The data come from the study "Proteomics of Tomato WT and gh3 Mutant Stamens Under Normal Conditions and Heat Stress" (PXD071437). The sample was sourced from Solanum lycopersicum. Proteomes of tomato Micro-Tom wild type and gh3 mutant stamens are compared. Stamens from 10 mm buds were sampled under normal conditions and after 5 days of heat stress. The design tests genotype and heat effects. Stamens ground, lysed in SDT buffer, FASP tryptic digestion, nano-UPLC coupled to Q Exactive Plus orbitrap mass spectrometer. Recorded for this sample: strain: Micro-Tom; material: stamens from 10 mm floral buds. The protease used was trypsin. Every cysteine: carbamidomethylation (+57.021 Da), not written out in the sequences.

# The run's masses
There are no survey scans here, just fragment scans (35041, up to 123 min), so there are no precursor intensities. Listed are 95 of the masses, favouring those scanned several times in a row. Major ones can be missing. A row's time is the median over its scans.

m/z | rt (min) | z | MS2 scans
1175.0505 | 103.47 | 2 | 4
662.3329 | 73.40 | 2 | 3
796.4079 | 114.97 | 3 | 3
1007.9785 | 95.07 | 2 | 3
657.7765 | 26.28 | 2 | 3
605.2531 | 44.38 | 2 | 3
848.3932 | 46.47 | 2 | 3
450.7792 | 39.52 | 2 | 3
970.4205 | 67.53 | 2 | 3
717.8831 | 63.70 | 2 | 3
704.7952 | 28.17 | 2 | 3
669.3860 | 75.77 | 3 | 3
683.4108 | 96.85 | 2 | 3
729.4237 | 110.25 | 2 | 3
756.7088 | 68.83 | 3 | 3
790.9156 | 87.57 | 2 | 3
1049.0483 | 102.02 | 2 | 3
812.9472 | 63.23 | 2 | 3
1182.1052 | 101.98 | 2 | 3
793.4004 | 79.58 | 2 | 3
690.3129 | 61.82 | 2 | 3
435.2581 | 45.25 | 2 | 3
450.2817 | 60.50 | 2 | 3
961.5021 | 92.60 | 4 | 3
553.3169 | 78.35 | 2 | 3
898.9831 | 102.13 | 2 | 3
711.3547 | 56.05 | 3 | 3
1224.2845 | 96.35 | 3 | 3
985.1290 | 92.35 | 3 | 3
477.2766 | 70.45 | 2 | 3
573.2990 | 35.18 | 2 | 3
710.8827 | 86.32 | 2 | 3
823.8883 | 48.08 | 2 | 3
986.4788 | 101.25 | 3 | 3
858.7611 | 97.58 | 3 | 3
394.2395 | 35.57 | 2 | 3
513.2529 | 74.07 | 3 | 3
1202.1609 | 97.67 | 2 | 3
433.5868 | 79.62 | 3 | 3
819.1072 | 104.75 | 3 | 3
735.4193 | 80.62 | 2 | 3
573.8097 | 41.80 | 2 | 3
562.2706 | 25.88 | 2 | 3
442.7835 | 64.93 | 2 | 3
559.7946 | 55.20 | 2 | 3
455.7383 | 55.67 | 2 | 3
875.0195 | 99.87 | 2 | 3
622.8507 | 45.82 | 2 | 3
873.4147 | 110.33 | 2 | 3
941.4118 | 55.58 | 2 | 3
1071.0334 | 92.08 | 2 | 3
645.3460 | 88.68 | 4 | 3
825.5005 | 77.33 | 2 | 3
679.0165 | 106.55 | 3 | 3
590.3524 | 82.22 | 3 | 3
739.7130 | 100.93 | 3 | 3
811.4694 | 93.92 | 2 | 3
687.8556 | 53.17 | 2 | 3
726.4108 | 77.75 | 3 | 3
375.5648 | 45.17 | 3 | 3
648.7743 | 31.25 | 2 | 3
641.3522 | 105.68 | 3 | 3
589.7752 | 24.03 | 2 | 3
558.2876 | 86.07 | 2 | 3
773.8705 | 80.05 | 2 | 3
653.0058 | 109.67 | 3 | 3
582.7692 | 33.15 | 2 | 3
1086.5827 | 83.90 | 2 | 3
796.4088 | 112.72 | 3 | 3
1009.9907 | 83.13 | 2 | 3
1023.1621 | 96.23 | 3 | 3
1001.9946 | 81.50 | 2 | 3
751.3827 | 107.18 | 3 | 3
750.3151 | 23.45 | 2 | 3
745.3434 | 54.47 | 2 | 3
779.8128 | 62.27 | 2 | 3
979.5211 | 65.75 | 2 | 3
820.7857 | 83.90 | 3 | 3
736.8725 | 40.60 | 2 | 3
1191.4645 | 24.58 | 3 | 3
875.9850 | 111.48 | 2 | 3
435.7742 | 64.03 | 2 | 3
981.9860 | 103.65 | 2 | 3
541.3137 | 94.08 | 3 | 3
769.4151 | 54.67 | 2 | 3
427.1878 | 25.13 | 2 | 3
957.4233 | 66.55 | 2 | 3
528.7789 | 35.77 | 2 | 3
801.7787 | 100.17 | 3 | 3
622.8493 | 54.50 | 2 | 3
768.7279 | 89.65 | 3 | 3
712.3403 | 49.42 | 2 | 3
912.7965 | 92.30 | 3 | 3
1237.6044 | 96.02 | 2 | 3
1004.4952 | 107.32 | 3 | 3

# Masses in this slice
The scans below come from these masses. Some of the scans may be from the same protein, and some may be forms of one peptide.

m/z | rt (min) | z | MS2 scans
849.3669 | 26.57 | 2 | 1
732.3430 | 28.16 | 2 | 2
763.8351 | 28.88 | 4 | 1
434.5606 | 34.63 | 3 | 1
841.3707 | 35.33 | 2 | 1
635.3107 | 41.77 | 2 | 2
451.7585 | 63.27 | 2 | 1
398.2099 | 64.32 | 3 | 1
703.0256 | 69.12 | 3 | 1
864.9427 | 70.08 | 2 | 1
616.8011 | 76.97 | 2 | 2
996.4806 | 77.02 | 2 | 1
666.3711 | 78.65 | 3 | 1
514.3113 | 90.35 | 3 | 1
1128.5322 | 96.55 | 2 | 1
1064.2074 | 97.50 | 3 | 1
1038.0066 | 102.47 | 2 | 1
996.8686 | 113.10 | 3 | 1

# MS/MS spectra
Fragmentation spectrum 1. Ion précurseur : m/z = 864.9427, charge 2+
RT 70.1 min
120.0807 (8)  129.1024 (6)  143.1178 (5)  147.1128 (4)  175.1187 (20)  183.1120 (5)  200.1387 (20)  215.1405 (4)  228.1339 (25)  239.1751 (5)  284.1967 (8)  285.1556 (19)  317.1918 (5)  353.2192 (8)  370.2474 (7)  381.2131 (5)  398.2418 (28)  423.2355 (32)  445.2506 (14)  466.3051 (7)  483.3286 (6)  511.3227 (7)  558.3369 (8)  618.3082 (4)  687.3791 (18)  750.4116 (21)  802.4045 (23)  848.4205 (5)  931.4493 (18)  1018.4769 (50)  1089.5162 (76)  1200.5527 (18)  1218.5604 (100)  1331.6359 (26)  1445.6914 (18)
Suggested sequence: LGINIEASEDEIQAAR [firm]
Identified fragments: 143.1178 a2; 175.1187 y1; 200.1387 int IN-28; 228.1339 int IN; 284.1967 b3; 285.1556 int GIN; 317.1918 y3; 370.2474 a4; 381.2131 b4-17; 398.2418 b4; 445.2506 y4; 483.3286 a5; 511.3227 b5; 558.3369 y5; 687.3791 y6; 802.4045 y7; 931.4493 y8; 1018.4769 y9; 1089.5162 y10; 1200.5527 y11-18; 1218.5604 y11; 1331.6359 y12; 1445.6914 y13

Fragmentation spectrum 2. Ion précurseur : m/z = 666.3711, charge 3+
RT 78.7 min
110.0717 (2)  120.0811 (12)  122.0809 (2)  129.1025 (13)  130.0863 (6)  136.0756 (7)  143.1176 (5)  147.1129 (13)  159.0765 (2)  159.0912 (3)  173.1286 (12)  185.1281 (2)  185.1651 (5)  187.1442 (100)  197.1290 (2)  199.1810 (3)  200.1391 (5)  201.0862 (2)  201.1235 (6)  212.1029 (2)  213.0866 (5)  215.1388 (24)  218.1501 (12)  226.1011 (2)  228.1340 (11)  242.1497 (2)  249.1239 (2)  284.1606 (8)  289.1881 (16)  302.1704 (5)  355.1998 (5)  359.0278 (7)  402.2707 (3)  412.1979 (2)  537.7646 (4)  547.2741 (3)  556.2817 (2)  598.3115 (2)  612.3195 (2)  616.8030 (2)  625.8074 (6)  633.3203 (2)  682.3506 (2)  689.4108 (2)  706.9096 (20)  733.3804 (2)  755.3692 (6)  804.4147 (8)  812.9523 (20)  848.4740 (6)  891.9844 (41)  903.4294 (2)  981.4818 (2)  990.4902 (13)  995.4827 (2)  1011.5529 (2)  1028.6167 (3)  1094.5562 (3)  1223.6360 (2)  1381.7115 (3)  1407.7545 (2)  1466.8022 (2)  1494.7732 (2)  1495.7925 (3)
Suggested sequence: TLSAPDLRDPEISSLIAAK [firm]
Identified fragments: 129.1025 y1-18; 130.0863 y1-17; 147.1129 y1; 159.0765 int SA; 185.1281 int IA; 187.1442 a2; 197.1290 b2-18; 200.1391 y2-18; 201.1235 y2-17; 213.0866 int PD; 215.1388 b2; 218.1501 y2; 284.1606 b3-18; 289.1881 y3; 302.1704 b3; 355.1998 b4-18; 402.2707 y4; 598.3115 b11^2; 689.4108 y7; 706.9096 y13^2; 812.9523 y15^2; 848.4740 y16^2; 891.9844 y17^2; 1028.6167 y10

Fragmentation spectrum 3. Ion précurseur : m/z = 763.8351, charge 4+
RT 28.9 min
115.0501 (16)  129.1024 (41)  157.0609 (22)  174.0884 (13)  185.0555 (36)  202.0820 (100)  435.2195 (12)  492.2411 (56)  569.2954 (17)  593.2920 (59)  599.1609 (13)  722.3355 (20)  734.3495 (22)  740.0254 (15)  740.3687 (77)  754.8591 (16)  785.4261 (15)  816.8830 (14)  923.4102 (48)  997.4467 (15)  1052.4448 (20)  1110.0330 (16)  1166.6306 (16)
Suggested sequence: SNNSDDSDPKVDEPKGDTVESNETGSNSK [good]
Identified fragments: 129.1024 y1-18; 174.0884 a2; 185.0555 b2-17; 202.0820 b2; 435.2195 y4; 492.2411 y5; 569.2954 int PKVDE; 593.2920 y6; 722.3355 y7; 740.0254 y21^3; 816.8830 y16-17^2; 923.4102 y9; 1052.4448 y10

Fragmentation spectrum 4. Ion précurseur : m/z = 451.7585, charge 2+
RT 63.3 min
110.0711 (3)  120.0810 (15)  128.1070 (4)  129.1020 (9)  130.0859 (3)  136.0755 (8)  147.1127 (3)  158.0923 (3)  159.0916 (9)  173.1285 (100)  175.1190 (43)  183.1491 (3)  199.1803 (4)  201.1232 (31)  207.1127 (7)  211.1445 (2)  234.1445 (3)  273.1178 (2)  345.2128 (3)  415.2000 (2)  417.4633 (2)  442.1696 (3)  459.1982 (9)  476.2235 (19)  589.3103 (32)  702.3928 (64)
Suggested sequence: TVILWDR [good]
Identified fragments: 158.0923 y1-17; 159.0916 immonium W; 173.1285 a2; 175.1190 y1; 201.1232 b2; 273.1178 y2-17; 415.2000 int LWD; 459.1982 y3-17; 476.2235 y3; 589.3103 y4; 702.3928 y5

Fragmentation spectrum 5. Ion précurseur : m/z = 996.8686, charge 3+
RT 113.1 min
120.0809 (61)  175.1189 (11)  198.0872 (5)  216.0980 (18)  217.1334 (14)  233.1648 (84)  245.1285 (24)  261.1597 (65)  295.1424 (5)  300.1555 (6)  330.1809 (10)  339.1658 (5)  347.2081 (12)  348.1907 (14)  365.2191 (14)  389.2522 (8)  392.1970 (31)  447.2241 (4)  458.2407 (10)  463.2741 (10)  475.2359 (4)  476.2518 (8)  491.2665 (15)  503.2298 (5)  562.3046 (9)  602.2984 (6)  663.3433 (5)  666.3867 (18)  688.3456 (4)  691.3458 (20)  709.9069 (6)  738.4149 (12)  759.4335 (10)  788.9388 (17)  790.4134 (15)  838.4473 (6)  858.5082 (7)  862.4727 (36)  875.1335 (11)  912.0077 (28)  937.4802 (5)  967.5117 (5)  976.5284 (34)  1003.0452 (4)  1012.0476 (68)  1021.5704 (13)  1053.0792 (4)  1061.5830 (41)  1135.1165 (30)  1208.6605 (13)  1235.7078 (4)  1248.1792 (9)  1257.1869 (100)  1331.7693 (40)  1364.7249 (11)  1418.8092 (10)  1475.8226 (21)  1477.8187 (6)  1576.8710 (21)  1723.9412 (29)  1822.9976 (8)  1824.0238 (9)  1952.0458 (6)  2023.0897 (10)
Suggested sequence: no reliable match

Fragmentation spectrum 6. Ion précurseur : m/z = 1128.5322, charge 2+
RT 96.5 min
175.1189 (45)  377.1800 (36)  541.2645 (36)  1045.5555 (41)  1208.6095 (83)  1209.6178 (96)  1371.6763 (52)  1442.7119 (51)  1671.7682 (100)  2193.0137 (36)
Suggested sequence: LCPTLNDAYYNWAIAISDR [good]
Identified fragments: 175.1189 y1; 377.1800 y3; 541.2645 int PTLND; 1045.5555 y9; 1208.6095 y10; 1209.6178 y10 13C; 1371.6763 y11; 1442.7119 y12; 1671.7682 y14

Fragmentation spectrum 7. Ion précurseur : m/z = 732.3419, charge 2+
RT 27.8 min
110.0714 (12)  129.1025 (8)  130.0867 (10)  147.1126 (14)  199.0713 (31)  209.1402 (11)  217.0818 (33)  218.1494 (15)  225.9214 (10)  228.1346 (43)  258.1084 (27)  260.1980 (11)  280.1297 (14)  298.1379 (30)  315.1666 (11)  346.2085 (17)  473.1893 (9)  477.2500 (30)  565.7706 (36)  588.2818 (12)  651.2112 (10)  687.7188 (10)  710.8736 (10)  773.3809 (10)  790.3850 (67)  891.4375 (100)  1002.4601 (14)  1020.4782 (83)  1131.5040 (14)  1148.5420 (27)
Suggested sequence: ESVQETGQQMQAK [firm]
Identified fragments: 129.1025 y1-18; 130.0867 y1-17; 147.1126 y1; 199.0713 b2-18; 217.0818 b2; 218.1494 y2; 228.1346 int VQ; 258.1084 int QE; 298.1379 b3-18; 315.1666 int SVQ; 346.2085 y3; 477.2500 y4; 565.7706 y10-18^2; 588.2818 y5-17; 790.3850 y7; 891.4375 y8; 1002.4601 y9-18; 1020.4782 y9; 1131.5040 y10-17; 1148.5420 y10

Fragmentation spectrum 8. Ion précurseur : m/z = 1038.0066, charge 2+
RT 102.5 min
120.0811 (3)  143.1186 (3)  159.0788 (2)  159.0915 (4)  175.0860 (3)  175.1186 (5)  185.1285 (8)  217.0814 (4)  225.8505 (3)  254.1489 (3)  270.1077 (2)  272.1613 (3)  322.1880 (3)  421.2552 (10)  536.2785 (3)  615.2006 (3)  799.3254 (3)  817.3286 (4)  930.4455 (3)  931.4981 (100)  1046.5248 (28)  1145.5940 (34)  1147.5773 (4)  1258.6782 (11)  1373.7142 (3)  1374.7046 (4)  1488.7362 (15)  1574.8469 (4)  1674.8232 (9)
Suggested sequence: LASEWDDIVDPNALDVFR [firm]
Identified fragments: 120.0811 immonium F; 159.0915 immonium W; 175.1186 y1; 185.1285 b2; 217.0814 int SE; 254.1489 b3-18; 272.1613 b3; 322.1880 y2; 421.2552 y3; 536.2785 y4; 799.3254 b7-18; 817.3286 b7; 931.4981 y8; 1046.5248 y9; 1145.5940 y10; 1258.6782 y11; 1373.7142 y12; 1488.7362 y13; 1674.8232 y14

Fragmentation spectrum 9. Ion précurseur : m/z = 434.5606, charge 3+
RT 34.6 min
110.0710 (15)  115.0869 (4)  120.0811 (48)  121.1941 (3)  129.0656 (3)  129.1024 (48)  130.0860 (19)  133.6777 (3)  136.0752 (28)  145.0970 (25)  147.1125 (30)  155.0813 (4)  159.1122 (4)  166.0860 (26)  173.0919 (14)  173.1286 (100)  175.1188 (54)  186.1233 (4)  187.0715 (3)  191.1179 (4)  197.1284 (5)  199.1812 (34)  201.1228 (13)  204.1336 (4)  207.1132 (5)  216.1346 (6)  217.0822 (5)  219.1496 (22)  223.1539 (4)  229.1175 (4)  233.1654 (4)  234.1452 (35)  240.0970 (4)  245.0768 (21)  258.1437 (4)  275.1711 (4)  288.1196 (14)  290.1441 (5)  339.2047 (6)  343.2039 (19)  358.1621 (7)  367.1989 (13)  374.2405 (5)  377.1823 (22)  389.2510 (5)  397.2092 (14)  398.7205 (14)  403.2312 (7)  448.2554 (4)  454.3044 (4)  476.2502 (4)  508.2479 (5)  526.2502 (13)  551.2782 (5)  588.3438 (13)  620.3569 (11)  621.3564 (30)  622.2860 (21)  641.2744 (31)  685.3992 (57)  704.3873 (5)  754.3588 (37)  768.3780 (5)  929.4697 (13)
Suggested sequence: SLTADEPGKIDR [firm]
Identified fragments: 173.1286 a2; 175.1188 y1; 201.1228 b2; 288.1196 int TAD; 290.1441 y2; 343.2039 y6^2; 398.7205 y7-18^2; 403.2312 y3; 551.2782 y10^2; 588.3438 y5; 685.3992 y6; 929.4697 y8

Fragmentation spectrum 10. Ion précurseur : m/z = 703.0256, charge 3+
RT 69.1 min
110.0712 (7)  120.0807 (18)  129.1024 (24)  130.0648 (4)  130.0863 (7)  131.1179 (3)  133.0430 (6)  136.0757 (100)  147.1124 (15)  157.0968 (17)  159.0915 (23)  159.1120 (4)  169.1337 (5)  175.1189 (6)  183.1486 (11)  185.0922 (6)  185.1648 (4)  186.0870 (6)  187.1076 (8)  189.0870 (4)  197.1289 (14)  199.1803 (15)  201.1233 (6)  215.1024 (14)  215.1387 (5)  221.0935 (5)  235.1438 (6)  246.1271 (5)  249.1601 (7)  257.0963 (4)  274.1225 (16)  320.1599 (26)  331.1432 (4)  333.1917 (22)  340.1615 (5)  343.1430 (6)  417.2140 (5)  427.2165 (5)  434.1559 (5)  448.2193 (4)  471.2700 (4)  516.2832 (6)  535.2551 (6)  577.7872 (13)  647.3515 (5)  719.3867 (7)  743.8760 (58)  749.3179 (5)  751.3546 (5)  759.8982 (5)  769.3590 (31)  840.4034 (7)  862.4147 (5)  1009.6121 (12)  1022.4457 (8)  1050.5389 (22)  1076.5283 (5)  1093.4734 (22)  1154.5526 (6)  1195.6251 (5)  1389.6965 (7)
Suggested sequence: VGYLTSPPAGNPLAPHSDWK [firm]
Identified fragments: 110.0712 immonium H; 129.1024 a2; 130.0863 y1-17; 136.0757 immonium Y; 147.1124 y1; 157.0968 b2; 159.0915 immonium W; 185.0922 int SP; 189.0870 int TS; 197.1289 int LT-18; 215.1387 int LT; 221.0935 int GY; 320.1599 b3; 333.1917 y2; 340.1615 int PAGN; 448.2193 y3; 516.2832 b5-18; 535.2551 y4; 743.8760 y14^2; 751.3546 y6-18; 769.3590 y6; 840.4034 y7; 1050.5389 y9; 1389.6965 y13

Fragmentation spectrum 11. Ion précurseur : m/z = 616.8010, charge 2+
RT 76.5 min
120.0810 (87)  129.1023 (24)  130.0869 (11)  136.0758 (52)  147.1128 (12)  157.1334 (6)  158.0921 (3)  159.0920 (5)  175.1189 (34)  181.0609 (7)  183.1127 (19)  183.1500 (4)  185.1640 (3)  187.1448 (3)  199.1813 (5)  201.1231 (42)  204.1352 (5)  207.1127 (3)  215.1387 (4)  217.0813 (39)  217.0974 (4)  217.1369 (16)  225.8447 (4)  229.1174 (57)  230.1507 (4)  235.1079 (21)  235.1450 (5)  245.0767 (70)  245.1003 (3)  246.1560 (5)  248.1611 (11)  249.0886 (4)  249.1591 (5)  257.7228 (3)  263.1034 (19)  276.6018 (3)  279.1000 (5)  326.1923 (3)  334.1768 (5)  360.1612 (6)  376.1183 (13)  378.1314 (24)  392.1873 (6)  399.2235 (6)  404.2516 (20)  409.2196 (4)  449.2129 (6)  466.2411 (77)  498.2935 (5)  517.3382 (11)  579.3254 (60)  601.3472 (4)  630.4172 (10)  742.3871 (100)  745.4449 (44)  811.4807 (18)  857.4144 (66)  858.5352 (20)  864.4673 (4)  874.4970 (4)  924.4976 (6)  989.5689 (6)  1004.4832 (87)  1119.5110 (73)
Suggested sequence: IDFDYLGYAR [firm]
Identified fragments: 120.0810 immonium F; 136.0758 immonium Y; 158.0921 y1-17; 175.1189 y1; 201.1231 a2; 207.1127 int YA-28; 229.1174 b2; 235.1079 int YA; 246.1560 y2; 263.1034 int DF; 279.1000 int DY; 334.1768 int YLG; 378.1314 int DFD; 409.2196 y3; 449.2129 y4-17; 466.2411 y4; 579.3254 y5; 742.3871 y6; 857.4144 y7; 1004.4832 y8; 1119.5110 y9

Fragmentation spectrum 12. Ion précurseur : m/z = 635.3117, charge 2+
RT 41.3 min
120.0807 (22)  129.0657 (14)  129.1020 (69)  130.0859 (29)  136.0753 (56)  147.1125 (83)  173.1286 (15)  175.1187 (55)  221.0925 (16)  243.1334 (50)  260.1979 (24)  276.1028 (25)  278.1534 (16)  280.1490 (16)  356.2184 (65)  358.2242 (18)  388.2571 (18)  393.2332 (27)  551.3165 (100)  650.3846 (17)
Suggested sequence: GAM(ox)TNEVYQIK [firm]
Identified fragments: 129.0657 b2; 129.1020 y1-18; 130.0859 y1-17; 136.0753 immonium Y; 147.1125 y1; 260.1979 y2; 276.1028 b3; 388.2571 y3; 551.3165 y4; 650.3846 y5

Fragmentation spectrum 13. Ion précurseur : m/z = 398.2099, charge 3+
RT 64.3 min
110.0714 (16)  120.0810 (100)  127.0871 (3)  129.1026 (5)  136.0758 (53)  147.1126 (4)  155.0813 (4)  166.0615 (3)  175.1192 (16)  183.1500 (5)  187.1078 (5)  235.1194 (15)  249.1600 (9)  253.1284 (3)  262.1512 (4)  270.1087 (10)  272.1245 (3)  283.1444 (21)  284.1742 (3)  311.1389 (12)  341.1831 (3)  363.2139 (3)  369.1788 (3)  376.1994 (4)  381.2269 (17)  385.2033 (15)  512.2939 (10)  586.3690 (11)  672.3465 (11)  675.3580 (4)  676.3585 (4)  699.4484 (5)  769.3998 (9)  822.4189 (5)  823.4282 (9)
Suggested sequence: FYLPGSFPHK [firm]
Identified fragments: 110.0714 immonium H; 120.0810 immonium F; 127.0871 int PG-28; 129.1026 y1-18; 136.0758 immonium Y; 147.1126 y1; 155.0813 int PG; 235.1194 int PH; 283.1444 a2; 284.1742 y2; 311.1389 b2; 363.2139 y3-18; 376.1994 y7-18^2; 381.2269 y3; 385.2033 y7^2; 672.3465 y6; 769.3998 y7

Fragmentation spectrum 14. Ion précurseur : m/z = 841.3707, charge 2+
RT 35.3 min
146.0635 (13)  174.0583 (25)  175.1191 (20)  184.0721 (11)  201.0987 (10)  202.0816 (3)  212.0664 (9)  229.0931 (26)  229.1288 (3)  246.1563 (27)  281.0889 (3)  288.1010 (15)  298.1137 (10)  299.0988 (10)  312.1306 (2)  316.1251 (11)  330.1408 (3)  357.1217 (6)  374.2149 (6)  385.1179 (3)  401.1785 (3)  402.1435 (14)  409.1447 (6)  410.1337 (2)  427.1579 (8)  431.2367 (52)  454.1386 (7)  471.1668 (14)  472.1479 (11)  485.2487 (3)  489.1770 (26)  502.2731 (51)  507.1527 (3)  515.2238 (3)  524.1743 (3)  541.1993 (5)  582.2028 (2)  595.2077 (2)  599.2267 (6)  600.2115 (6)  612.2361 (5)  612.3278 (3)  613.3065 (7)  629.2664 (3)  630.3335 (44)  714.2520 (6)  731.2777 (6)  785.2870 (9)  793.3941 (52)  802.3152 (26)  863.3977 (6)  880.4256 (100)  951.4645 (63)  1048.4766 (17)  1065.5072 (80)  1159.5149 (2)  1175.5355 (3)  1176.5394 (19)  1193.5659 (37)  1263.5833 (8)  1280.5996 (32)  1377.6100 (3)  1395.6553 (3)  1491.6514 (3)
Suggested sequence: (ac)-MNNSQNASYQAGQAR [firm]
Identified fragments: 146.0635 a1; 174.0583 b1; 175.1191 y1; 184.0721 int NS-18; 201.0987 int NN-28; 202.0816 int NS; 229.0931 int NN; 229.1288 y2-17; 246.1563 y2; 288.1010 b2; 298.1137 int NNS-18; 312.1306 int NSQ-18; 316.1251 int NNS; 330.1408 int NSQ; 374.2149 y3; 385.1179 b3-17; 401.1785 int SQNA; 402.1435 b3; 431.2367 y4; 471.1668 b4-18; 472.1479 b4-17; 485.2487 y5-17; 489.1770 b4; 502.2731 y5; 599.2267 b5-18; 600.2115 b5-17; 613.3065 y6-17; 630.3335 y6; 714.2520 b6-17; 731.2777 b6; 785.2870 b7-17; 793.3941 y7; 802.3152 b7; 863.3977 y8-17; 880.4256 y8; 951.4645 y9; 1048.4766 y10-17; 1065.5072 y10; 1176.5394 y11-17; 1193.5659 y11; 1280.5996 y12; 1377.6100 y13-17; 1491.6514 y14-17

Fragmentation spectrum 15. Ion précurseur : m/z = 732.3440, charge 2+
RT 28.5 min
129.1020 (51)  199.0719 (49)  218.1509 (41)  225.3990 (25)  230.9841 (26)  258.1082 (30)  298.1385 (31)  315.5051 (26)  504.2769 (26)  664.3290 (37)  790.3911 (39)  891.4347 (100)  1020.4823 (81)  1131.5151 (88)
Same precursor as scan 7. The peaks in common include scan 7's y2, y7, y8 and y9.
Suggested sequence: ESVQETGQQMQAK [good]
Identified fragments: 129.1020 y1-18; 199.0719 b2-18; 218.1509 y2; 258.1082 int QE; 298.1385 b3-18; 790.3911 y7; 891.4347 y8; 1020.4823 y9; 1131.5151 y10-17

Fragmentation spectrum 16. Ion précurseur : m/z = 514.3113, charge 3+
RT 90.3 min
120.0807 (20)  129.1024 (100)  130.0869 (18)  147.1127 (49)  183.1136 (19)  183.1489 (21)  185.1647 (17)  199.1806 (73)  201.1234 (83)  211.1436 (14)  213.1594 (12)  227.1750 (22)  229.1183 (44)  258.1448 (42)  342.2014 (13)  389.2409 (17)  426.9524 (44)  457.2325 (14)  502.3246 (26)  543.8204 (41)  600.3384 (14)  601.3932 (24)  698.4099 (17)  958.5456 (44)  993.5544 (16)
Suggested sequence: LDLLKDEIVLLEK [firm]
Identified fragments: 129.1024 y1-18; 130.0869 y1-17; 147.1127 y1; 185.1647 int IV-28; 199.1806 int LL-28; 201.1234 a2; 213.1594 int IV; 227.1750 int LL; 229.1183 b2; 258.1448 y2-18; 342.2014 b3; 389.2409 y3; 457.2325 int DEIV; 502.3246 y4; 543.8204 y9^2; 601.3932 y5; 698.4099 b6; 958.5456 y8

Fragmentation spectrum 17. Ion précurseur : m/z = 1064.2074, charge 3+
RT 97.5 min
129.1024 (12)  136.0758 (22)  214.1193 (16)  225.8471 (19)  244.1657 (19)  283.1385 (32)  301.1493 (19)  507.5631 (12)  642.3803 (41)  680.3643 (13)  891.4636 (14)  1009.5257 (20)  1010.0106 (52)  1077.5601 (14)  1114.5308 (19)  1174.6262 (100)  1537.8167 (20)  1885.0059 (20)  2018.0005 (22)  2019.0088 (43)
Suggested sequence: VNSLTSIDTELPYGYYSLPFCKPLEGVK [good]
Identified fragments: 129.1024 y1-18; 136.0758 immonium Y; 214.1193 b2; 283.1385 b3-18; 301.1493 b3; 642.3803 y6; 1009.5257 y17^2; 1077.5601 y9; 1174.6262 y10; 1537.8167 y13; 2018.0005 y17; 2019.0088 y17 13C

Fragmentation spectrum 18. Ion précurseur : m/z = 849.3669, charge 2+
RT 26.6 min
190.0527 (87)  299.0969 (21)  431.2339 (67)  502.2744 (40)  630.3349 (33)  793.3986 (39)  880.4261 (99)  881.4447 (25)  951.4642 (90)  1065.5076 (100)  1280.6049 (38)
Against scan 14, the neutral mass is about 15.99 Da heavier. Recurring here: scan 14's y4, y5, y6, y7, y8, y9, y10 and y12. Shifted by that mass: that scan's b1 to 190.0527.
Suggested sequence: (ac)-M(ox)NNSQNASYQAGQAR [firm]
Identified fragments: 190.0527 b1; 431.2339 y4; 502.2744 y5; 630.3349 y6; 793.3986 y7; 880.4261 y8; 951.4642 y9; 1065.5076 y10; 1280.6049 y12

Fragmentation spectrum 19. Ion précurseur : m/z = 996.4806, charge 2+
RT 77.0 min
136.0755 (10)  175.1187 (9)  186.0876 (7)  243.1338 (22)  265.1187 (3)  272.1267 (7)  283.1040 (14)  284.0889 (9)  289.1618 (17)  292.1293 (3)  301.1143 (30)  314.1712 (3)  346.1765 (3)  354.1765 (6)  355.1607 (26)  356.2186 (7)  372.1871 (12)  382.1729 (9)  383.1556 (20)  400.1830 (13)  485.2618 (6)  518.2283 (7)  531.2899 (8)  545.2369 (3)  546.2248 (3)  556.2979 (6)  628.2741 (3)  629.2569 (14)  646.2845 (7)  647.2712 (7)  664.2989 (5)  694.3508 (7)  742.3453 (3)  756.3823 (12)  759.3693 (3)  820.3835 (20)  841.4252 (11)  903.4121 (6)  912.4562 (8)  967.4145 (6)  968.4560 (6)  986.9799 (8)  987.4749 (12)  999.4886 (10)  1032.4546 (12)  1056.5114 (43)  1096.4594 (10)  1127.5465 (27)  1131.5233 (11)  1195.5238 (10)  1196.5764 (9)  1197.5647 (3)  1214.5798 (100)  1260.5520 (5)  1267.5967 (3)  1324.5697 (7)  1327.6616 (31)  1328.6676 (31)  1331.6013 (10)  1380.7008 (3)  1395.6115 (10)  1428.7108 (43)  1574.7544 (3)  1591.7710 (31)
Suggested sequence: no peptide assigned

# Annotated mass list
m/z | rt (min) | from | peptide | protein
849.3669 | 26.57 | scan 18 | (ac)-M(ox)NNSQNASYQAGQAR | Pollen coat protein (A0A3Q7FBB9)
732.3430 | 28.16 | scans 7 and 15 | ESVQETGQQMQAK | Pollen coat protein (A0A3Q7FBB9)
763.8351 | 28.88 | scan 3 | SNNSDDSDPKVDEPKGDTVESNETGSNSK | Hop-interacting protein THI002 (G8Z246)
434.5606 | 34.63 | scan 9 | SLTADEPGKIDR | Golgin candidate 1 (A0A3Q7J2G7)
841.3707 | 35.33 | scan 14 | (ac)-MNNSQNASYQAGQAR | Pollen coat protein (A0A3Q7FBB9)
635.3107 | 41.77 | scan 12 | GAM(ox)TNEVYQIK | Uncharacterized protein (A0A3Q7F3D3)
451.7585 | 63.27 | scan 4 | TVILWDR | Uncharacterized protein (A0A3Q7F3D3)
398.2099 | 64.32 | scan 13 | FYLPGSFPHK | Transmembrane 9 superfamily member (A0A3Q7GZ47)
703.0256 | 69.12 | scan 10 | VGYLTSPPAGNPLAPHSDWK | Hop-interacting protein THI002 (G8Z246)
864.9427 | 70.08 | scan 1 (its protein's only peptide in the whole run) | LGINIEASEDEIQAAR | Protein CHAPERONE-LIKE PROTEIN OF POR1, chloroplastic (A0A3Q7EZ51) (rests on one peptide)
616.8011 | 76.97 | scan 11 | IDFDYLGYAR | Uncharacterized protein (A0A3Q7F3D3)
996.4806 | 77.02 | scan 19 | unknown | -
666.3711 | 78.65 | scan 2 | TLSAPDLRDPEISSLIAAK | Uncharacterized protein (A0A3Q7F3D3)
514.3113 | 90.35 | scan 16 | LDLLKDEIVLLEK | Uncharacterized protein (A0A3Q7F3D3)
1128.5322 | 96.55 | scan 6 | LCPTLNDAYYNWAIAISDR | Hop-interacting protein THI002 (G8Z246)
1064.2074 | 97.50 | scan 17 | VNSLTSIDTELPYGYYSLPFCKPLEGVK | Transmembrane 9 superfamily member (A0A3Q7GZ47)
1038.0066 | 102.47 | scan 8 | LASEWDDIVDPNALDVFR | Uncharacterized protein (A0A3Q7F3D3)
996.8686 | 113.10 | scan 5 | unknown | -

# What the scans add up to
- Scans 2, 4, 8, 11, 12 and 16: 6 peptides of Uncharacterized protein (A0A3Q7F3D3). These scans cover residues 499-516, 519-529, 594-612, 626-632, 654-666 and 794-803 of its 825 residues.
- Scans 3, 6 and 10: 3 peptides of Hop-interacting protein THI002 (LOC101055509, G8Z246). These scans cover residues 108-136, 272-290 and 439-458 of its 569 residues.
- Scans 7, 14, 15 and 18: 2 peptides of Pollen coat protein (LOC101243946, A0A3Q7FBB9). These scans cover residues 1-15 and 38-50 of its 66 residues.
- Scans 13 and 17: 2 peptides of Transmembrane 9 superfamily member (A0A3Q7GZ47). These scans cover residues 21-30 and 41-68 of its 655 residues.